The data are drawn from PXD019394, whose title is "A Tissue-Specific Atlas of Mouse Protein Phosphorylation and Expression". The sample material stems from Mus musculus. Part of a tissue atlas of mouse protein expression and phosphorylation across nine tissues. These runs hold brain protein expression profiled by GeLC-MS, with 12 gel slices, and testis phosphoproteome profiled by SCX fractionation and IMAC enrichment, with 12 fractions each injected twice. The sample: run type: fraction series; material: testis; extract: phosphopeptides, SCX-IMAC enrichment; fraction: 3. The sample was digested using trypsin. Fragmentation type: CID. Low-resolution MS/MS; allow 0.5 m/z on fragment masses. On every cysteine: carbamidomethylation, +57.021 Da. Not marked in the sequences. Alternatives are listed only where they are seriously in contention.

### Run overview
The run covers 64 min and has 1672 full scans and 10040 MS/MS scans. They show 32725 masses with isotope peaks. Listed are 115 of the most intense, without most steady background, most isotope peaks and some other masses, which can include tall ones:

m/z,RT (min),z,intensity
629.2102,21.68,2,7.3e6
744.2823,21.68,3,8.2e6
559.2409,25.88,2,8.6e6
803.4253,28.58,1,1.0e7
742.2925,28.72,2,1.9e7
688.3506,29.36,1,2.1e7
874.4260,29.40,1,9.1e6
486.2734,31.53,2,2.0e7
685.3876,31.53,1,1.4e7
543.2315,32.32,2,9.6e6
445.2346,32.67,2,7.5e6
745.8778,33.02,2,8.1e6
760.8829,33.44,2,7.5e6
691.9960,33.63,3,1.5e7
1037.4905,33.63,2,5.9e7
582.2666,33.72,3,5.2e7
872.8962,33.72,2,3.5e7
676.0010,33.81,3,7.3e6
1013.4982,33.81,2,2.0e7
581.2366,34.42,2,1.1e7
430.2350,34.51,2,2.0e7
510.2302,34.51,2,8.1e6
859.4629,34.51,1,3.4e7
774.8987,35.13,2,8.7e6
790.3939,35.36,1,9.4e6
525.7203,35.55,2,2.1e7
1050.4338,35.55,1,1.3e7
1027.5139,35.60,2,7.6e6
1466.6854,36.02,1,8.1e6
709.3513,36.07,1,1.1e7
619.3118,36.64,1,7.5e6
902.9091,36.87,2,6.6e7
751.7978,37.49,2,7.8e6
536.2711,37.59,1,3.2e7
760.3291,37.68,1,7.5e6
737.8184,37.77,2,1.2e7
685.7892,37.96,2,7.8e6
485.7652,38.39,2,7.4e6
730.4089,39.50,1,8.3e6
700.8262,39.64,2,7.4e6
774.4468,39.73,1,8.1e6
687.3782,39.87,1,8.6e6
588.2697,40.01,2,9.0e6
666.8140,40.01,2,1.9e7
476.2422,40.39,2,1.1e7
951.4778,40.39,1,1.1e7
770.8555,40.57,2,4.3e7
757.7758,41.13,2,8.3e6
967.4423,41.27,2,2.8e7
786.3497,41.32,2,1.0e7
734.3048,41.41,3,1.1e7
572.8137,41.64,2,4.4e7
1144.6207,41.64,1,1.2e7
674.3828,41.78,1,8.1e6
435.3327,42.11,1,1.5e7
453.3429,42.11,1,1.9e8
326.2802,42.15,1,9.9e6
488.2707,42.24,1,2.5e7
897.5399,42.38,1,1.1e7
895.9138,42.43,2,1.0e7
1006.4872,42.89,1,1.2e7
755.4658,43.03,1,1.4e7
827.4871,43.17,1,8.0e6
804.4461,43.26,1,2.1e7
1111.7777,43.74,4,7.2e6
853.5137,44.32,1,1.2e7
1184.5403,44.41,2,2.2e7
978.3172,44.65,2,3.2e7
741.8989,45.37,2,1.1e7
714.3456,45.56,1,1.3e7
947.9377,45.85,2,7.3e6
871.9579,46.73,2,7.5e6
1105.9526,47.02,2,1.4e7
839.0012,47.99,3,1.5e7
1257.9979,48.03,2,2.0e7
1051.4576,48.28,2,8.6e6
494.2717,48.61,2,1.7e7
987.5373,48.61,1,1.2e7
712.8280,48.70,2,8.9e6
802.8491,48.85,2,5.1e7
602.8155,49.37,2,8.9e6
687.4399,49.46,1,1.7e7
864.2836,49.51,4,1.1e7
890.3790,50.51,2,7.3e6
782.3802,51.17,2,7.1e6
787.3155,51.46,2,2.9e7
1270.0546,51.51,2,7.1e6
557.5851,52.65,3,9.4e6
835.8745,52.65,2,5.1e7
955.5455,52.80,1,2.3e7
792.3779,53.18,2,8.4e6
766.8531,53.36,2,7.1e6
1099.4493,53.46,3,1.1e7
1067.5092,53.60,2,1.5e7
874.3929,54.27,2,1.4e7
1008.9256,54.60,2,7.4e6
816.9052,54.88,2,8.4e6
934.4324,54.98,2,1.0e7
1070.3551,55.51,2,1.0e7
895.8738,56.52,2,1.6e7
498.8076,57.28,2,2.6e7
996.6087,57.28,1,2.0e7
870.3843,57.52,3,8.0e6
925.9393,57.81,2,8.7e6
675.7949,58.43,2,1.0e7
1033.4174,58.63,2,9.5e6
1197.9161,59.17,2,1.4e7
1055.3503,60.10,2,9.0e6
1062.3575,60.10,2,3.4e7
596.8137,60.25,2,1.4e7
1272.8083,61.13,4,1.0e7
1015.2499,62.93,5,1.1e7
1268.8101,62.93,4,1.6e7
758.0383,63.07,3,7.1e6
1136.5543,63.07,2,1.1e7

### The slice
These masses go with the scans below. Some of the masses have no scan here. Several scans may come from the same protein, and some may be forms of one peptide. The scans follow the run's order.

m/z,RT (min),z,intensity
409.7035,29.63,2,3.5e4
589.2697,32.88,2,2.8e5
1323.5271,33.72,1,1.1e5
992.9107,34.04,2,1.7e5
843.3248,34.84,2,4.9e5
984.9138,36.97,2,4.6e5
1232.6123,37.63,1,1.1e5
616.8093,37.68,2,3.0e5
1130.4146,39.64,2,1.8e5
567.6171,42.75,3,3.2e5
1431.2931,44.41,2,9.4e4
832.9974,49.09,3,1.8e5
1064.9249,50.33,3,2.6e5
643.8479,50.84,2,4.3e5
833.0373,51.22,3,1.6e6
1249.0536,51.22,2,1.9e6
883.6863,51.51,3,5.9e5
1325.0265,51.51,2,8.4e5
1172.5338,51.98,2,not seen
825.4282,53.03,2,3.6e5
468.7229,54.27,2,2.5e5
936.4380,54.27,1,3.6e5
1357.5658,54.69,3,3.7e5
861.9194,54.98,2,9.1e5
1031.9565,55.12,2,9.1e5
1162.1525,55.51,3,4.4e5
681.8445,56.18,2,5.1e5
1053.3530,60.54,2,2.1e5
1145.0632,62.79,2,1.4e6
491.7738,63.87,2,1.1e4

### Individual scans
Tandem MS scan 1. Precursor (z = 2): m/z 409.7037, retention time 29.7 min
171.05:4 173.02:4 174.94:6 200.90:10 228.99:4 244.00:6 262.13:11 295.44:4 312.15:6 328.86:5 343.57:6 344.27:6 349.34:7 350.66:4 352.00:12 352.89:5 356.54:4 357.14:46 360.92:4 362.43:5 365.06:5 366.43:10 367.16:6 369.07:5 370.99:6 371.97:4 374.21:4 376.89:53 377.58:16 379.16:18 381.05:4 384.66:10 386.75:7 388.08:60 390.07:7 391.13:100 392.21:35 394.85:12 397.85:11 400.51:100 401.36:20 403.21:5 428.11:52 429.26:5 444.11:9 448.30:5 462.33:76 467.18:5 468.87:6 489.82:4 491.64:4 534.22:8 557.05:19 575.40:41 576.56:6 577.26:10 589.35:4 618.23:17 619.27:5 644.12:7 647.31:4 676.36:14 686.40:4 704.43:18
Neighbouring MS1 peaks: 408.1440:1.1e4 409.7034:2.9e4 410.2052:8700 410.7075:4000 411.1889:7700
Assignments:
y3 391.13
p-H2O++ 400.51
y4 462.33
b4 428.11
b3 357.14
y5 575.40
y3 isotope 392.21
b5 557.05
y6 704.43
y2 262.13
y4-H2O 444.11
b6 644.12
y5 isotope 576.56
b4 isotope 429.26
y6-H2O 686.40
Proposed sequence: [+43.0058]-AELAESR (fairly high)

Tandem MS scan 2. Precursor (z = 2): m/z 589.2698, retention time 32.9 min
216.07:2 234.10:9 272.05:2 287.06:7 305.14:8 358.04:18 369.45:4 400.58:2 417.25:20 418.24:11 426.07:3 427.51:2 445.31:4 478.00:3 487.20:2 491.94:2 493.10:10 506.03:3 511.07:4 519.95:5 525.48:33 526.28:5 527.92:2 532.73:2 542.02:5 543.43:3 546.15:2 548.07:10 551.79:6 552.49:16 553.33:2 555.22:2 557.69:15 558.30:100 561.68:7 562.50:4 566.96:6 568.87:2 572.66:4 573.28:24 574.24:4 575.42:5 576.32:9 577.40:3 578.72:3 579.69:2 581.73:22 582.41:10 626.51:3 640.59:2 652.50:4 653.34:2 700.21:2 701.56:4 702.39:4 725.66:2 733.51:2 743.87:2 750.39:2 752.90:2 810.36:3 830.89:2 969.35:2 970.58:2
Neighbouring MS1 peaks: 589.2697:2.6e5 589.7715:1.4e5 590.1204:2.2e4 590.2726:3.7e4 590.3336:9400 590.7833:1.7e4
Assignments:
y5 525.48
b4 358.04
b3 287.06
b7-H3PO4 652.50
b7 750.39
b6-H3PO4 555.22
Proposed sequence: ASQAS[+79.9663]QPPGVR (low)

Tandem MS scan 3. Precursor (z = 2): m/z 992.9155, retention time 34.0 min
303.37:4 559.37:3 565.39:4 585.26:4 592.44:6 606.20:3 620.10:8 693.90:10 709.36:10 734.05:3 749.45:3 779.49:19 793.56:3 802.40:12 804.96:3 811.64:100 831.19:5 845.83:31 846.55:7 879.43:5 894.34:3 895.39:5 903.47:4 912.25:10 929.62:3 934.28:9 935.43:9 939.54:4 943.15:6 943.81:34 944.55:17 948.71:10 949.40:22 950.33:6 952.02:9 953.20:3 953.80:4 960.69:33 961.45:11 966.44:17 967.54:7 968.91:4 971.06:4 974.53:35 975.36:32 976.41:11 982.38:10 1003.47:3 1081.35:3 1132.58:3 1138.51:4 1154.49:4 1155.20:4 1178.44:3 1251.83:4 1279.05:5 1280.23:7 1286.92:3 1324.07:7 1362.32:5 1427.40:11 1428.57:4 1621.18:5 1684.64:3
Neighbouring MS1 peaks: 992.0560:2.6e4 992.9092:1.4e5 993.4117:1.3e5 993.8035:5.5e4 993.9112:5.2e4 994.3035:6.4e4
Assignments:
y16++ 811.64
p-H3PO4++ 943.81
y17-H3PO4++ 845.83
y9-NH3 949.40
y9 966.44
y16-H2O++ 802.40
y14 1427.40
y18-H2O++ 934.28
y9 isotope 967.54
y9-NH3 isotope 950.33
y8 879.43
y11 1138.51
y14 isotope 1428.57
y2 303.37
y10 1081.35
b8-H3PO4 749.45
y5 606.20
y18-H3PO4++ 894.34
Proposed sequence: VPS[+79.9663]PPM[+15.9949]AAGDSGESTMAQR (medium); alternatively VPS[+79.9663]PPMAAGDSGESTM[+15.9949]AQR (very low)
The fragments leave the site open.

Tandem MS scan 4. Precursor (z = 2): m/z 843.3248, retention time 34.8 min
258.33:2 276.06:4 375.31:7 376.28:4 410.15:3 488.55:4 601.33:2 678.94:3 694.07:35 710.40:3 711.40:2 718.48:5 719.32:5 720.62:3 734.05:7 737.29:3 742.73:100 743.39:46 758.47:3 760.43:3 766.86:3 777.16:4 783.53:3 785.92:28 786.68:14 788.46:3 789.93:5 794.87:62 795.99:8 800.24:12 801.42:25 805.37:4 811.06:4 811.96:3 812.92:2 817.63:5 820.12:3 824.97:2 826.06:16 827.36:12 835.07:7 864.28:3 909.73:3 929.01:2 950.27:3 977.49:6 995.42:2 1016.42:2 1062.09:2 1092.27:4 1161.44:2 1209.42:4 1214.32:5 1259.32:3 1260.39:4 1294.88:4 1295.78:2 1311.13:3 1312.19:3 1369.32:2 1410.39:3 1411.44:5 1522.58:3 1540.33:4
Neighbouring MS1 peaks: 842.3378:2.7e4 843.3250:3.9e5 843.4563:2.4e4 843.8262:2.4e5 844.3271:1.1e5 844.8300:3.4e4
Assignments:
y12++ 742.73
y11++ 694.07
y13++ 785.92
y3 375.31
y6 718.48
y2 276.06
y4 488.55
b6 710.40
b13-NH3 1522.58
b4-H2O 410.15
b8-H2O 950.27
b12 1410.39
y2-H2O 258.33
Proposed sequence: DSPQS[+79.9663]DEEDDIVEK (medium); alternatively DS[+79.9663]PQSDEEDDIVEK (very low)
The fragments leave the site open.

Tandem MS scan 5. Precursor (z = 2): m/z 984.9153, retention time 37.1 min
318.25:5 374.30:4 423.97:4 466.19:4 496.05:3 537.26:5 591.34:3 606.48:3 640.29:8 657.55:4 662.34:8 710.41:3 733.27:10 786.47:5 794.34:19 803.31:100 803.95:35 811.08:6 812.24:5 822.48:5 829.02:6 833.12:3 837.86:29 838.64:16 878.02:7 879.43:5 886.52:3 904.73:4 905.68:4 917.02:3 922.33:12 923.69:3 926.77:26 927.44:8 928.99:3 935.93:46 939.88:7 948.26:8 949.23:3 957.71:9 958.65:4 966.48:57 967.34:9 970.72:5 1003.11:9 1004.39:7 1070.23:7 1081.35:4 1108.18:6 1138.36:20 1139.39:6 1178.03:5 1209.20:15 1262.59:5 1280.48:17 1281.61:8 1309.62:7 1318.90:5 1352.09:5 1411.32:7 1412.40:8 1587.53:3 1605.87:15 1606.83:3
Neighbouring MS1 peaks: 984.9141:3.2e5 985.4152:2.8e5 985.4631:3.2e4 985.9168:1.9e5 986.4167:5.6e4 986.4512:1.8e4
Assignments:
y16++ or a8 803.31
y9 966.48
p-H3PO4++ 935.93
y17-H3PO4++ 837.86
y11 1138.36
y16-H2O++ 794.34
y13 1280.48
y12 1209.20
y16 1605.87
b8-H3PO4 733.27
y9 isotope 967.34
b10 1003.11
y13 isotope 1281.61
y9-H2O 948.26
b7-H3PO4 662.34
y11 isotope 1139.39
y8 879.43
y13-H2O 1262.59
y7 822.48
y3 374.30
y10 1081.35
y16-H2O 1587.53
y16 isotope 1606.83
b6-H3PO4 591.34
Proposed sequence: VPS[+79.9663]PPMAAGDSGESTMAQR (high)

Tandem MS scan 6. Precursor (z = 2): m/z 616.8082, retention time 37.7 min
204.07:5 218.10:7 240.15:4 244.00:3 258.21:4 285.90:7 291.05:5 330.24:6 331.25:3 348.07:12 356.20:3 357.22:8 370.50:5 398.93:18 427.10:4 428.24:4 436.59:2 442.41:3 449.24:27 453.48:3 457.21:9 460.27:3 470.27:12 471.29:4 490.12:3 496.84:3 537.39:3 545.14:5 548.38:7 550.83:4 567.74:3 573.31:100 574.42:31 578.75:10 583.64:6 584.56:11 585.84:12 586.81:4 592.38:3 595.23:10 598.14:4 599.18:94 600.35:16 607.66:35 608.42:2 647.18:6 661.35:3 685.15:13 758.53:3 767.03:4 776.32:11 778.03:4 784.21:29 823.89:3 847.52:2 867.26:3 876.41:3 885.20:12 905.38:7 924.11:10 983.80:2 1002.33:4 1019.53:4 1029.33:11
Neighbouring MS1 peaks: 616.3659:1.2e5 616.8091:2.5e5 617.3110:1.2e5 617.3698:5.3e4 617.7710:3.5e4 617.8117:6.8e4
Assignments:
p-H2O++ 607.66
b7 784.21
y5 449.24
b6 685.15
y4 348.07
b8 885.20
y8 776.32
b10 1029.33
b4 457.21
y9 905.38
y7 647.18
y2 204.07
y3 291.05
y10-NH3 1002.33
y10 1019.53
b8-H2O 867.26
Proposed sequence: [+43.0058]-GLNEEVVTGSGK (fairly high)

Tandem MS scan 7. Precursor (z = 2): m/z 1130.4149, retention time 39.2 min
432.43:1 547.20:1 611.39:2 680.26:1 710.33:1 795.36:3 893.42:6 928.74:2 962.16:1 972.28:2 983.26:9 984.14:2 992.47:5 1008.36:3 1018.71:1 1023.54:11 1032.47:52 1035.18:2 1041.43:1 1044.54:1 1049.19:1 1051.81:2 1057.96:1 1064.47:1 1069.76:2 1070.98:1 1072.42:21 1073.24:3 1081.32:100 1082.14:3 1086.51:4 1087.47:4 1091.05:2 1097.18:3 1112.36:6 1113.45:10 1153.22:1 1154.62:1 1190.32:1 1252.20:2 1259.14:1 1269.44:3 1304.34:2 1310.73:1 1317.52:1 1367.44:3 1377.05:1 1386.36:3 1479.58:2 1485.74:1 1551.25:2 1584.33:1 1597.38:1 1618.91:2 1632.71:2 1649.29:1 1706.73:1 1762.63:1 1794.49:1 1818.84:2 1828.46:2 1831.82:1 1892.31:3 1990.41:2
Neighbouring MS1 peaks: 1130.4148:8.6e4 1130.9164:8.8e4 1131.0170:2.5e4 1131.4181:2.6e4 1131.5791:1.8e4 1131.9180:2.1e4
Assignments:
p-H3PO4++ 1081.32
b10-H3PO4 1023.54
b8 893.42
b8-H3PO4 795.36
b9 1008.36
y11 1367.44
y11-H3PO4 1269.44
b6 611.39
y9-H3PO4 1041.43
Proposed sequence: RLGNGIS[+79.9663]DDLS[+79.9663]S[+79.9663]EEDGEAR (high)

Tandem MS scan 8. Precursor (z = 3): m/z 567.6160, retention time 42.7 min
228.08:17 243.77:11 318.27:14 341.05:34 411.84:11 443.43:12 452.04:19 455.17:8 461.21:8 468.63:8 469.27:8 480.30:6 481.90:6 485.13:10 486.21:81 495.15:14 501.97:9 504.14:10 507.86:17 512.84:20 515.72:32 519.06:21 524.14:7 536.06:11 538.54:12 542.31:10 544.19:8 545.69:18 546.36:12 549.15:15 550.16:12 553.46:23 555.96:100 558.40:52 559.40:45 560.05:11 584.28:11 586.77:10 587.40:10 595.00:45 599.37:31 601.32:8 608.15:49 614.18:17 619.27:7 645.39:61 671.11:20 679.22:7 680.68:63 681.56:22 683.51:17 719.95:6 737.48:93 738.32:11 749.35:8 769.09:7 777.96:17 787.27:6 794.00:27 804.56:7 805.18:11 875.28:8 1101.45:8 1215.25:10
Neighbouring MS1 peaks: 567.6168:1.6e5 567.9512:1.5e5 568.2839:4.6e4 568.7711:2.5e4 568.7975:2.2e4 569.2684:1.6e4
Assignments:
y14++ 737.48
y5 486.21
y13++ 680.68
y12++ 645.39
b11++ 608.15
y11++ 595.00
b3 341.05
y9++ 515.72
b11-H2O++ 599.37
y15++ 794.00
b7 671.11
y8++ 452.04
y6 614.18
b2 228.08
b15++ 777.96
y3 318.27
b5-H2O 495.15
b6 584.28
b11 1215.25
a5 485.13
b10++ 544.19
b9++ 480.30
Proposed sequence: [+43.0058]-ALLATASQCQQPAGNK (medium)

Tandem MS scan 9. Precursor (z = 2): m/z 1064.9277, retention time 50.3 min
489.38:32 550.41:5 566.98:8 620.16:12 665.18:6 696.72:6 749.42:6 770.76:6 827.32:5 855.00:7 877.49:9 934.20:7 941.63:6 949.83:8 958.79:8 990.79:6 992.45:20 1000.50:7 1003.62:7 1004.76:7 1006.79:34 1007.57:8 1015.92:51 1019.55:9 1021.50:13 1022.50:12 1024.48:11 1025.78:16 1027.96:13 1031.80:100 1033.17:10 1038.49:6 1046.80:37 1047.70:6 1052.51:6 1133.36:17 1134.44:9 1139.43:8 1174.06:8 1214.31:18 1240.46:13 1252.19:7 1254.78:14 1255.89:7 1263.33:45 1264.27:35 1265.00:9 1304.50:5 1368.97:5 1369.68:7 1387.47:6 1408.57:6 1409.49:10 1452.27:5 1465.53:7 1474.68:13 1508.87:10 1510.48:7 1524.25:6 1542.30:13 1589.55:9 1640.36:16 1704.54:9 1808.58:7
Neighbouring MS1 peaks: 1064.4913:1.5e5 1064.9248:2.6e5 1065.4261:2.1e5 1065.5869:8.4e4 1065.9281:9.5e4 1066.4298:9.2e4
Assignments:
p-H3PO4++ 1015.92
y5 489.38
b14 1640.36
y13 1474.68
y11 1240.46
y6 620.16
y9 1024.48
y14 1589.55
y15 1704.54
y8 877.49
y10 1139.43
b16 1808.58
y12-H2O 1369.68
y12 1387.47
y7 749.42
Proposed sequence: S[+79.9663]GSIDDSFTDFQEMPASSK (low); alternatively SGS[+79.9663]IDDSFTDFQEMPASSK (low)
The fragments leave the site open.

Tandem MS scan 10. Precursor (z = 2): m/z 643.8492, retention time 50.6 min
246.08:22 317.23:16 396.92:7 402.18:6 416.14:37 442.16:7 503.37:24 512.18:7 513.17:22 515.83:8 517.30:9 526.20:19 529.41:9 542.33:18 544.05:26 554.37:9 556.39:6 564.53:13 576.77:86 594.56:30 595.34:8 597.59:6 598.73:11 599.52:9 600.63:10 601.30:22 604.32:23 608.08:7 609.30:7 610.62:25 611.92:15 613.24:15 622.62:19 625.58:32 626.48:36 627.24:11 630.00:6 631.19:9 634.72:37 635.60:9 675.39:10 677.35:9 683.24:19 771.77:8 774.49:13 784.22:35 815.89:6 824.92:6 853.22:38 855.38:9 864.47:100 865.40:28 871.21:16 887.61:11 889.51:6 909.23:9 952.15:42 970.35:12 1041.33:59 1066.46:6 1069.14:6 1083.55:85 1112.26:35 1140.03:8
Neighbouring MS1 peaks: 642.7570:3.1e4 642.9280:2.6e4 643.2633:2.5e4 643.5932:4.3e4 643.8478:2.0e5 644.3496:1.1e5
Assignments:
y11 1083.55
b10 1041.33
y4 416.14
p-H2O++ 634.72
b7 784.22
y6 604.32
y2 246.08
b4 513.17
b6 683.24
y11++ 542.33
b8 871.21
y3 317.23
y8 774.49
b9 970.35
y7 675.39
y11-NH3 1066.46
Proposed sequence: [+43.0058]-CPVLVATSVAAR (fairly high)

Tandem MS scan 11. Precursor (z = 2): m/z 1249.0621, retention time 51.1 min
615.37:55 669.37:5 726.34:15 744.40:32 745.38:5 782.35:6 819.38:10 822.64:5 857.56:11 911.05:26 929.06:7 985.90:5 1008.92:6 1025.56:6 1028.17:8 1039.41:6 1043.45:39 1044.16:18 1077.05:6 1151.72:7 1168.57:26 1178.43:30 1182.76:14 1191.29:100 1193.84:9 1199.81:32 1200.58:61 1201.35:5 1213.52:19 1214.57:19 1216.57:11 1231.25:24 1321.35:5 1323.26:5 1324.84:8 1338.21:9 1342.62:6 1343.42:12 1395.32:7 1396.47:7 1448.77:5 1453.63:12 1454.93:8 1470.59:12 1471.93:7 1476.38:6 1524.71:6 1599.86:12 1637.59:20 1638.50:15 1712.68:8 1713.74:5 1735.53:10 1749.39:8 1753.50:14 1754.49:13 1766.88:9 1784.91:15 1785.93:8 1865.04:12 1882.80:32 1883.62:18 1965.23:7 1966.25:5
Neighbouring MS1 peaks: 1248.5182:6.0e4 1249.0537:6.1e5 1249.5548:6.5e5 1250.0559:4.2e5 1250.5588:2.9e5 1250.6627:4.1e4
Assignments:
y5 615.37
y9 1043.45
p-H3PO4++ 1199.81
b18 1882.80
y6 744.40
y11 1213.52
b18 isotope 1883.62
y6-H2O 726.34
b17 1753.50
b17 isotope 1754.49
y13-NH3 1453.63
y13 1470.59
y14 1599.86
y7 857.56
b17-H2O 1735.53
y15 1712.68
y19-H3PO4++ 1028.17
y12 1342.62
y18-H2O++ 1039.41
y19++ 1077.05
y9-H2O 1025.56
y6 isotope 745.38
y15 isotope 1713.74
b13-H2O 1323.26
Proposed sequence: GSAEGTS[+79.9663]DLEQEGLGEIEPTEIR (low); alternatively GSAEGT[+79.9663]SDLEQEGLGEIEPTEIR (low); alternatively GS[+79.9663]AEGTSDLEQEGLGEIEPTEIR (very low)
The fragments leave the site open.

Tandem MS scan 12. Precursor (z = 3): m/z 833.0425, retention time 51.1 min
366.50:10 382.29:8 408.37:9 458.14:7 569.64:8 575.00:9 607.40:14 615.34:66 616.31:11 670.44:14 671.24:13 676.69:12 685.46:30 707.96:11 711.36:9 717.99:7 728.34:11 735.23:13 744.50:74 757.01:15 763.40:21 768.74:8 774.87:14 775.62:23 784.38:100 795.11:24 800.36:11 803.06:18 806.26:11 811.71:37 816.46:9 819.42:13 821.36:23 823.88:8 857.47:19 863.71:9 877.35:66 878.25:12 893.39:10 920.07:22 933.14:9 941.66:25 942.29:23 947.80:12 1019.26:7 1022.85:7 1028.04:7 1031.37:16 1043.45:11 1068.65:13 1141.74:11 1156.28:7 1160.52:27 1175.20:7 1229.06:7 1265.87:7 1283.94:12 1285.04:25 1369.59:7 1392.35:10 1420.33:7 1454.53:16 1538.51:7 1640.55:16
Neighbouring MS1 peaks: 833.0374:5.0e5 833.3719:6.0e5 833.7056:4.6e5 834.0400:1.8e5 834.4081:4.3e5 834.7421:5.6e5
Assignments:
y6 744.50
b17++ 877.35
y5 615.34
b16-H2O++ 811.71
b19-H3PO4++ 941.66
b18++ 942.29
y7 857.47
b14 1454.53
b16 1640.55
y11++ 607.40
y9 1043.45
y5 isotope 616.31
y20++ 1141.74
b18-H3PO4++ 893.39
b18-H2O++ 933.14
y19-H3PO4++ 1028.04
Proposed sequence: GSAEGTS[+79.9663]DLEQEGLGEIEPTEIR (low); alternatively GSAEGT[+79.9663]SDLEQEGLGEIEPTEIR (very low); alternatively GS[+79.9663]AEGTSDLEQEGLGEIEPTEIR (very low)
The fragments leave the site open.

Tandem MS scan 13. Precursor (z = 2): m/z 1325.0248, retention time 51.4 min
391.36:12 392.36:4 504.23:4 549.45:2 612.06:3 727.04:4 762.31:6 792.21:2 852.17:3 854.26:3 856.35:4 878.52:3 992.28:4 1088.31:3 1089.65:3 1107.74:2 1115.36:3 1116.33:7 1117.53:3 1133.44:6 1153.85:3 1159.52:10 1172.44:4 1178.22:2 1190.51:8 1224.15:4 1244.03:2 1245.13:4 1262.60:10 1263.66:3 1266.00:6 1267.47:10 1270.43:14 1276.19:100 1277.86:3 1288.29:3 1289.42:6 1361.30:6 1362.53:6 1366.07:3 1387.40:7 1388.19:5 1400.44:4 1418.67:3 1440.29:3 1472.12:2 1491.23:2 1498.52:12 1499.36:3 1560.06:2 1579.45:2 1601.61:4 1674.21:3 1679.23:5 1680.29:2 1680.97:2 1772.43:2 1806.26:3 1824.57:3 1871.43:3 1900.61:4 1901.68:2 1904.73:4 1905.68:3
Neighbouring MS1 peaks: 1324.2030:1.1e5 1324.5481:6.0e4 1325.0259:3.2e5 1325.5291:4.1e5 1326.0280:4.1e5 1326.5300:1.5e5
Assignments:
p-H3PO4++ 1276.19
y10-H2O 1270.43
y12-H2O 1498.52
y3 391.36
b10 1262.60
y9 1159.52
y10-H3PO4 1190.51
y11 1387.40
b9-NH3 1116.33
y11-H3PO4 1289.42
y6 762.31
b9 1133.44
y8 992.28
b7 856.35
y15-H2O 1904.73
y3 isotope 392.36
y4 504.23
y12-H3PO4 1418.67
y15-H3PO4 1824.57
y12-H2O isotope 1499.36
b10 isotope 1263.66
b5 612.06
b9-NH3 isotope 1117.53
b9-H2O 1115.36
b14 1772.43
Proposed sequence: YGVYEDENYEVES[+79.9663]DDEEIPFK (high)

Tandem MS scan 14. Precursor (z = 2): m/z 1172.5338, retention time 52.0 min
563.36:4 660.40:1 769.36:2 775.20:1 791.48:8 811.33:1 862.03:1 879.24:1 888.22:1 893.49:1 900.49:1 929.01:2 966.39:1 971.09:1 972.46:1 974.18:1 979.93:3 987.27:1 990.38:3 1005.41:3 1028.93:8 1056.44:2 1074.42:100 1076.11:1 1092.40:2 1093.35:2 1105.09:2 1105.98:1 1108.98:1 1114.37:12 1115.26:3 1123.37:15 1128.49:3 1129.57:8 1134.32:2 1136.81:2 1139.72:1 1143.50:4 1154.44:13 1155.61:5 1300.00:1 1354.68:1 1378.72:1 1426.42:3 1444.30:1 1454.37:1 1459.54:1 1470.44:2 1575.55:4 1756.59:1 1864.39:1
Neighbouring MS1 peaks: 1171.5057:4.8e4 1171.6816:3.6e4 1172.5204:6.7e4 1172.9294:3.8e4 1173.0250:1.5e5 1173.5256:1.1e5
Assignments:
p-H3PO4++ 1123.37
b11 1154.44
y19++ 1028.93
b11 isotope 1155.61
b12-H3PO4 1143.50
y14 1575.55
y19-H3PO4++ 979.93
y9 990.38
y13-H2O 1426.42
b11-H3PO4 1056.44
b8 769.36
Proposed sequence: SAEPSPTVMSS[+79.9663]SLGSNLSELDR (low); alternatively SAEPSPTVMSSS[+79.9663]LGSNLSELDR (very low); alternatively SAEPSPTVMS[+79.9663]SSLGSNLSELDR (very low)
The fragments leave the site open.

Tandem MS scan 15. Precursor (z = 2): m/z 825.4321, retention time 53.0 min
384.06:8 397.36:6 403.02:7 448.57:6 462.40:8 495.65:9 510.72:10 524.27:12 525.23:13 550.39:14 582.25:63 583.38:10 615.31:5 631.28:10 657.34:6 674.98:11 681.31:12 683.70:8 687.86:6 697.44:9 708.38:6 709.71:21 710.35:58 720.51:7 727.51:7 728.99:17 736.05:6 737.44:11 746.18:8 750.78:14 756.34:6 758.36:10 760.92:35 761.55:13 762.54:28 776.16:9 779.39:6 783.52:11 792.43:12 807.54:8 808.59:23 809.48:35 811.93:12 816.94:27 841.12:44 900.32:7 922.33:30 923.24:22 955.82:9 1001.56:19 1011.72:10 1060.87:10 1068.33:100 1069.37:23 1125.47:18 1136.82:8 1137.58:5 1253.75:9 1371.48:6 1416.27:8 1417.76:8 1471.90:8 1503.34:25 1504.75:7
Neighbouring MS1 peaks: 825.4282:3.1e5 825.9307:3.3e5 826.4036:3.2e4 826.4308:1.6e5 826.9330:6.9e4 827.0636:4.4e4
Assignments:
b9 1068.33
y5 582.25
b6-H2O 710.35
b7 841.12
y7 809.48
y8 922.33
b9 isotope 1069.37
y8 isotope 923.24
b10 1125.47
y4 525.23
y6 681.31
y5 isotope 583.38
b11 1253.75
y12-H2O++ 687.86
b5 615.31
Proposed sequence: [+43.0058]-DVQQTILQVGQYSK (fairly high)

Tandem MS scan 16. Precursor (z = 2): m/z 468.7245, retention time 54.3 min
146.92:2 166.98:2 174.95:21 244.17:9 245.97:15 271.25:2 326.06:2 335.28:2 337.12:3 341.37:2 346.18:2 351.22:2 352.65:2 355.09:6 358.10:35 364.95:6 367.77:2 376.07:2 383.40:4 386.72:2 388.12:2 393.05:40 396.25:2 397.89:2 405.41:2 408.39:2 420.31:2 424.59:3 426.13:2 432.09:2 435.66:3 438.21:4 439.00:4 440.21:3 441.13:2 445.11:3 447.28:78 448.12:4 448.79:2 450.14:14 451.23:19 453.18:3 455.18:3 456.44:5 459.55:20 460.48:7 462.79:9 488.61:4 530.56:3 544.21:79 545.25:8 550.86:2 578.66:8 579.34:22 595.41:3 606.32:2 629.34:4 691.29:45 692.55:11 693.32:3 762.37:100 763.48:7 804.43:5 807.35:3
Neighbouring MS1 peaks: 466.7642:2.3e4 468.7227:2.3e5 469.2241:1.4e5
Assignments:
y6 762.37
y4 544.21
y5 691.29
b3 393.05
y3 358.10
b4 579.34
b1 174.95
p-H2O++ 459.55
b2 245.97
y2 244.17
y4 isotope 545.25
y6 isotope 763.48
y5++ 346.18
Proposed sequence: [+43.0058]-MAFWNPK (fairly high)

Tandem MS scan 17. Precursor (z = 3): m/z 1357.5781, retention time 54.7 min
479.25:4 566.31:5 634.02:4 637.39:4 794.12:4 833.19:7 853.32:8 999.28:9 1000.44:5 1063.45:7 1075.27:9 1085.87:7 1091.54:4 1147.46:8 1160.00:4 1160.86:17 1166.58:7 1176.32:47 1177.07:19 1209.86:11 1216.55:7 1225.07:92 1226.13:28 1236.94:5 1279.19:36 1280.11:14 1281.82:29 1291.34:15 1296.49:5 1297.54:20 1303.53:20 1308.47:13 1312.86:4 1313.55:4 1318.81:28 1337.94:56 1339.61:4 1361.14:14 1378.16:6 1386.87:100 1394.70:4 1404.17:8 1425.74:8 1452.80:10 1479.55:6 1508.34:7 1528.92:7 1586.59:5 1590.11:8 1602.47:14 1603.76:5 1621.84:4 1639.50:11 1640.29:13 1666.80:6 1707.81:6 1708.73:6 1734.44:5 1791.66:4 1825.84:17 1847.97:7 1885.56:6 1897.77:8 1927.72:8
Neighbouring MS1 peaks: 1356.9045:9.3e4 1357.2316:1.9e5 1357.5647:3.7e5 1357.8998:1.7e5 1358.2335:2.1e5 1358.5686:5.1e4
Assignments:
y23++ 1386.87
y20++ 1225.07
y21++ 1281.82
b11 1297.54
y19++ 1177.07
y27++ 1639.50
b21++ 1209.86
y24++ 1452.80
y32++ 1927.72
b32++ 1897.77
y20-H2O++ 1216.55
b10 1166.58
y23-H2O++ 1378.16
b29++ 1734.44
y9 1091.54
b30++ 1791.66
b12 1394.70
Proposed sequence: SETTEEDTCIMPILPTTEVRDS[+79.9663]PQ[+0.9840]S[+79.9663]DEEDDIVEK at M+1 (fairly high)

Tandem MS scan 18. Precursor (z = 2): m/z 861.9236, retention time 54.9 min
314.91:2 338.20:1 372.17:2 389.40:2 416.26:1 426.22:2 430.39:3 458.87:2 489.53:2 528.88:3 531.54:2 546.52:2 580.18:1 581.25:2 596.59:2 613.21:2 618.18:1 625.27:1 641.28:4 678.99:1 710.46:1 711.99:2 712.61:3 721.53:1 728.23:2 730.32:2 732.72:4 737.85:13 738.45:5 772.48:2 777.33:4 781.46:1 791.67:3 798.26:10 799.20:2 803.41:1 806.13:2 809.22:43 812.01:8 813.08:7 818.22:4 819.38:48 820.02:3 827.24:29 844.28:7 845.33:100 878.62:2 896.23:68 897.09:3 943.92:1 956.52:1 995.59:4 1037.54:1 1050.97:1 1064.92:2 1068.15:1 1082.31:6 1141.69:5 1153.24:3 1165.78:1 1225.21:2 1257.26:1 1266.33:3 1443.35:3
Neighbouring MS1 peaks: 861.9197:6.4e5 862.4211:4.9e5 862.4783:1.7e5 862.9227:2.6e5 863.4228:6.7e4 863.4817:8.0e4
Assignments:
y8 896.23
b8-H2O 809.22
b8 827.24
y8-H3PO4 798.26
y10 1082.31
b6 641.28
y11 1153.24
y12 1266.33
y8 isotope 897.09
b7 728.23
Proposed sequence: DLDLLASVPS[+79.9663]PSSVSR (low); alternatively DLDLLASVPSPSS[+79.9663]VSR (very low); alternatively DLDLLASVPSPSSVS[+79.9663]R (very low); alternatively DLDLLASVPSPS[+79.9663]SVSR (very low)
The fragments leave the site open.

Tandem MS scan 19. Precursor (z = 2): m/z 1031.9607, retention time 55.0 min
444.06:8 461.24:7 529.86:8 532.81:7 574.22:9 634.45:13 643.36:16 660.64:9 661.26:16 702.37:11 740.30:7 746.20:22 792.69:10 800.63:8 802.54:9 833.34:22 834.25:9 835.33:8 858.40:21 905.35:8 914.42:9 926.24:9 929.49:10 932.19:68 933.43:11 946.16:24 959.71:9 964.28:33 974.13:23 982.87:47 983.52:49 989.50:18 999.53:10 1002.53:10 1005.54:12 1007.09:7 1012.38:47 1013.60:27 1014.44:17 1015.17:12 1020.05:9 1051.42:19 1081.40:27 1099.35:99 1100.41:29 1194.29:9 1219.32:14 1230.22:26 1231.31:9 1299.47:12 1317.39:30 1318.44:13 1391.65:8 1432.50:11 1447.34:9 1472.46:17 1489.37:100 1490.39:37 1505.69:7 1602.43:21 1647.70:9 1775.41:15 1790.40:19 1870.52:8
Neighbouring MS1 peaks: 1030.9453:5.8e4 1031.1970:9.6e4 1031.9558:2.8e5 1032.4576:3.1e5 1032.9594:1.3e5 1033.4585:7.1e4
Assignments:
y13 1489.37
y9 1099.35
y16++ 932.19
p-H3PO4++ 982.87
y8 1012.38
y13 isotope 1490.39
b9 964.28
y11 1317.39
y9 isotope 1100.41
y10 1230.22
b7 746.20
b8 833.34
y15++ 858.40
y14 1602.43
b10 1051.42
y13-NH3 1472.46
b16 1775.41
y11-H3PO4 1219.32
y11 isotope 1318.44
y6-H3PO4 702.37
y12 1432.50
y10 isotope 1231.31
b14-H3PO4 1447.34
y8-H3PO4 914.42
b8 isotope 834.25
b5 574.22
b17-H2O 1870.52
y13-H3PO4 1391.65
b4 461.24
Proposed sequence: VTFLIGDSMSPDS[+79.9663]DTELR (medium); alternatively VTFLIGDSMSPDSDT[+79.9663]ELR (very low)
The fragments leave the site open.

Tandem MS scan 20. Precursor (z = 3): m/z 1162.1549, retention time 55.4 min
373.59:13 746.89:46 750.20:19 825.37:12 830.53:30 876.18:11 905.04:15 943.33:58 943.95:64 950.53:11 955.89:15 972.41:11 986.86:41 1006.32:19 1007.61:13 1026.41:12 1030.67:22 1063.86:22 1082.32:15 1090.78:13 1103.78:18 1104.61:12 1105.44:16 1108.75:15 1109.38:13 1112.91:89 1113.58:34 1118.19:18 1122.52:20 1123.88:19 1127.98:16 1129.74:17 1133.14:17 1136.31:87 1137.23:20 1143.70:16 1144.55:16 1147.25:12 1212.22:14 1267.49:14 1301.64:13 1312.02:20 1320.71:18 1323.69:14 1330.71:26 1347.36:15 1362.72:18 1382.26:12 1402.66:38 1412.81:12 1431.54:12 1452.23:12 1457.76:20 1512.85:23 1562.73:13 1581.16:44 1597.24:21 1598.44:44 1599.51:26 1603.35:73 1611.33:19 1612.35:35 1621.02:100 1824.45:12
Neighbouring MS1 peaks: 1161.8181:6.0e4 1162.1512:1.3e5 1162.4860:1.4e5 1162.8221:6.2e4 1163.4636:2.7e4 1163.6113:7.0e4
Assignments:
b28++ 1621.02
y9 1136.31
y15++ 943.33
y12++ 746.89
y16++ 986.86
y24-H2O++ 1402.66
b28-H2O++ 1612.35
y13++ 830.53
y18-H2O++ 1063.86
y27-H2O++ 1597.24
y9 isotope 1137.23
y17-H2O++ 1006.32
y24-H3PO4++ 1362.72
p-H3PO4+++ 1129.74
y19-H2O++ 1127.98
b11 1212.22
y10 1267.49
b20++ 1109.38
a9 1026.41
b25++ 1431.54
Proposed sequence: SEGFELYNNSAQN[+0.9840]GSPES[+79.9663]PQMPWTEYSEPK (medium); alternatively SEGFELYNNSAQNGSPES[+79.9663]PQMPWTEYSEPK at M+1 (very low)
A deamidated peptide is hard to tell from a heavier isotope of the unmodified one.

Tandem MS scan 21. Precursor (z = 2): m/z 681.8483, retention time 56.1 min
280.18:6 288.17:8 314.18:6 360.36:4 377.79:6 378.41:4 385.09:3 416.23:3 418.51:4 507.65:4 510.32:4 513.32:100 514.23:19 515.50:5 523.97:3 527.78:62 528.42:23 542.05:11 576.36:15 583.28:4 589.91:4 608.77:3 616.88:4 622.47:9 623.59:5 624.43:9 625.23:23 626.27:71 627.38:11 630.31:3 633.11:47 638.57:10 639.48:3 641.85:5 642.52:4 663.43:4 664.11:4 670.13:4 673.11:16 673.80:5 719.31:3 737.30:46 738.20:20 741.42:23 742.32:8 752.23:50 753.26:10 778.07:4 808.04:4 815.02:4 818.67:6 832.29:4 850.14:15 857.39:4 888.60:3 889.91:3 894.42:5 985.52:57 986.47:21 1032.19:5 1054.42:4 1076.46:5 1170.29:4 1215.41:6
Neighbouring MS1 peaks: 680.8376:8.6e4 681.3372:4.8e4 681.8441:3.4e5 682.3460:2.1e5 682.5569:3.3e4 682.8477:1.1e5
Assignments:
y4 513.32
y5 626.27
y9-H3PO4++ 527.78
y8 985.52
p-H3PO4++ 633.11
b6 737.30
y10++ 625.23
y6 741.42
y8 isotope 986.47
b6 isotope 738.20
y4 isotope 514.23
p-H2O++ 673.11
y10-H3PO4++ 576.36
y5 isotope 627.38
y2 288.17
y6 isotope 742.32
b3-H3PO4 280.18
b7-H2O 832.29
y7 888.60
y3 416.23
b6-H2O 719.31
Proposed sequence: LPS[+79.9663]PFDIPQIR (high)

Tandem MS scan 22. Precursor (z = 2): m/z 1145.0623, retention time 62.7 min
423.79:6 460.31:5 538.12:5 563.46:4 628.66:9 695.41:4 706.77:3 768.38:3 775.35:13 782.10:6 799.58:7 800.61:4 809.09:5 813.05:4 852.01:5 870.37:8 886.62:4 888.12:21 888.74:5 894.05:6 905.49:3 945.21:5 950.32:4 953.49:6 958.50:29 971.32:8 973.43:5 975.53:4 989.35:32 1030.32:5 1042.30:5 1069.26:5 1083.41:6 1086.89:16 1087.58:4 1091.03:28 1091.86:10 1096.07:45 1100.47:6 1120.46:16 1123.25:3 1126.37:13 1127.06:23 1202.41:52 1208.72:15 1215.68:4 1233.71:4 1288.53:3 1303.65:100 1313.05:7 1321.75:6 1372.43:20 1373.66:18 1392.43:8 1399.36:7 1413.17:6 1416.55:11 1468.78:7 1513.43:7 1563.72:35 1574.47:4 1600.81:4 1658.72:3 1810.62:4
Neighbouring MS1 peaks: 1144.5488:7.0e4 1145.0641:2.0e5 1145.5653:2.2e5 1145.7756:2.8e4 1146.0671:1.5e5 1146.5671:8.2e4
Assignments:
y12 1303.65
y11 1202.41
p-H3PO4++ 1096.07
y14 1563.72
b10-H3PO4 989.35
y9 958.50
b8-H3PO4 775.35
y13 1416.55
y5 563.46
b12-H3PO4 1233.71
y15-H2O 1658.72
Proposed sequence: S[+79.9663]ASLSSLFITPFPSPNSSLTR (low); alternatively SASLS[+79.9663]SLFITPFPSPNSSLTR (very low); alternatively SAS[+79.9663]LSSLFITPFPSPNSSLTR (very low)
The fragments leave the site open.

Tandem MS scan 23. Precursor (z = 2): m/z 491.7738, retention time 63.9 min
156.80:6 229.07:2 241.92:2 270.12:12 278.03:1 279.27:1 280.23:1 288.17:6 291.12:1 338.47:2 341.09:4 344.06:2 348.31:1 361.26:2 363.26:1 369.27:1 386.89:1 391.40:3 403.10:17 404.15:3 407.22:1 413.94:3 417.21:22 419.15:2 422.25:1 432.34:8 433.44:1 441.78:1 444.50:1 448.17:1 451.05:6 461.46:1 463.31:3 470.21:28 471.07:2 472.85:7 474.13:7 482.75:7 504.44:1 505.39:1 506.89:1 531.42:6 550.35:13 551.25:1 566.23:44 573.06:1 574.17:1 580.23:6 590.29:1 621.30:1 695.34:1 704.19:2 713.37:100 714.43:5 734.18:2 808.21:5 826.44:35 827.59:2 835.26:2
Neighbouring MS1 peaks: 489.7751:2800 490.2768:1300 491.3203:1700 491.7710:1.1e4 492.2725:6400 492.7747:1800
Assignments:
y5 713.37
y4 566.23
y6 826.44
b3 417.21
y3 403.10
b2 270.12
p-H2O++ 482.75
y2 288.17
b4 580.23
y5 isotope 714.43
y3 isotope 404.15
y6 isotope 827.59
Proposed sequence: [+43.0058]-LIFYDLR (low); alternatively [+43.0058]-LLFYDIR (low)
I/L variants: identical fragment masses.

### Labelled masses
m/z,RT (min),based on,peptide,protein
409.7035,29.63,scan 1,[+43.0058]-AELAESR,Tpm3-rs7
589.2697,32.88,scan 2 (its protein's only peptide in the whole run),ASQAS[+79.9663]QPPGVR (uncertain),"Ppp6r1, if the peptide is right (rests on one peptide)"
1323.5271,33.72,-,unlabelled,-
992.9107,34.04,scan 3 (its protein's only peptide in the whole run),VPS[+79.9663]PPM[+15.9949]AAGDSGESTMAQR (site uncertain),Efcab6 (rests on one peptide)
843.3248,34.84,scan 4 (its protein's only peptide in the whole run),DSPQS[+79.9663]DEEDDIVEK (site uncertain),RIKEN cDNA 4933409G03 gene (A0ABJ3HP05) (rests on one peptide)
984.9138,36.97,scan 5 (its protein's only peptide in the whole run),VPS[+79.9663]PPMAAGDSGESTMAQR,Efcab6 (rests on one peptide)
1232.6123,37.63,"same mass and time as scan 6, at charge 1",[+43.0058]-GLNEEVVTGSGK,Ddx4
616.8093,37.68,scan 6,[+43.0058]-GLNEEVVTGSGK,Ddx4
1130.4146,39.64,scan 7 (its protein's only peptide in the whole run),RLGNGIS[+79.9663]DDLS[+79.9663]S[+79.9663]EEDGEAR,Phtf1 (rests on one peptide)
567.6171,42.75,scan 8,[+43.0058]-ALLATASQCQQPAGNK (uncertain),"Cap1, if the peptide is right"
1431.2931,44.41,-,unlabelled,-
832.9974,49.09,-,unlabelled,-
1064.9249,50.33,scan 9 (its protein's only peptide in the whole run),S[+79.9663]GSIDDSFTDFQEMPASSK (site uncertain),Synrg (rests on one peptide)
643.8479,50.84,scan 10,[+43.0058]-CPVLVATSVAAR,Ddx4
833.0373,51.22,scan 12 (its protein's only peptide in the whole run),GSAEGTS[+79.9663]DLEQEGLGEIEPTEIR (site uncertain),Phrf1 (rests on one peptide)
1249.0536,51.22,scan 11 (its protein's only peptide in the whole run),GSAEGTS[+79.9663]DLEQEGLGEIEPTEIR (site uncertain),Phrf1 (rests on one peptide)
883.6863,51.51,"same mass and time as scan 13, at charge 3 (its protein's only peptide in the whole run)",YGVYEDENYEVES[+79.9663]DDEEIPFK,Rnf113a2 (rests on one peptide)
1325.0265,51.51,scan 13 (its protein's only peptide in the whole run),YGVYEDENYEVES[+79.9663]DDEEIPFK,Rnf113a2 (rests on one peptide)
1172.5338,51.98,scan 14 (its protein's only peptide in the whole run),SAEPSPTVMSS[+79.9663]SLGSNLSELDR (site uncertain),Pxn (rests on one peptide)
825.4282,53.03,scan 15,[+43.0058]-DVQQTILQVGQYSK,Ddx4
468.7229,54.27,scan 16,[+43.0058]-MAFWNPK,Gstm2
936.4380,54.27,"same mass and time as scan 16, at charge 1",[+43.0058]-MAFWNPK,Gstm2
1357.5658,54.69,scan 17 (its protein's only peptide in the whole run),SETTEEDTCIMPILPTTEVRDS[+79.9663]PQ[+0.9840]S[+79.9663]DEEDDIVEK at M+1,RIKEN cDNA 4933409G03 gene (A0ABJ3HP05) (rests on one peptide)
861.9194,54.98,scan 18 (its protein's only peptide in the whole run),DLDLLASVPS[+79.9663]PSSVSR (site uncertain),Smap2 (rests on one peptide)
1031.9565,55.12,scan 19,VTFLIGDSMSPDS[+79.9663]DTELR (site uncertain),Fnip1
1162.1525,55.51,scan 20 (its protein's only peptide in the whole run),SEGFELYNNSAQN[+0.9840]GSPES[+79.9663]PQMPWTEYSEPK (uncertain),"Afdn, if the peptide is right (rests on one peptide)"
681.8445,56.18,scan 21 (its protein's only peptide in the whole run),LPS[+79.9663]PFDIPQIR,Rec8 (rests on one peptide)
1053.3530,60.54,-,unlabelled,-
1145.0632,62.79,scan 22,S[+79.9663]ASLSSLFITPFPSPNSSLTR (site uncertain),Fnip1
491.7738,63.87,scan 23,[+43.0058]-LIFYDLR (I or L uncertain),Kars1 (or a close relative)

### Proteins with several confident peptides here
- Scans 4 and 17: 2 peptides of RIKEN cDNA 4933409G03 gene (4933409G03Rik, A0ABJ3HP05). These scans cover residues 312-345 of its 682 residues.
- Scans 6, 10 and 15: 3 peptides of ATP-dependent RNA helicase DDX4 (Ddx4, Q61496). These scans cover residues 186-197, 487-500 and 564-575 of its 702 residues.
- Scans 19 and 22: 2 peptides of Folliculin-interacting protein 1 (Fnip1, Q68FD7). These scans cover residues 259-279 and 751-768 of its 1165 residues.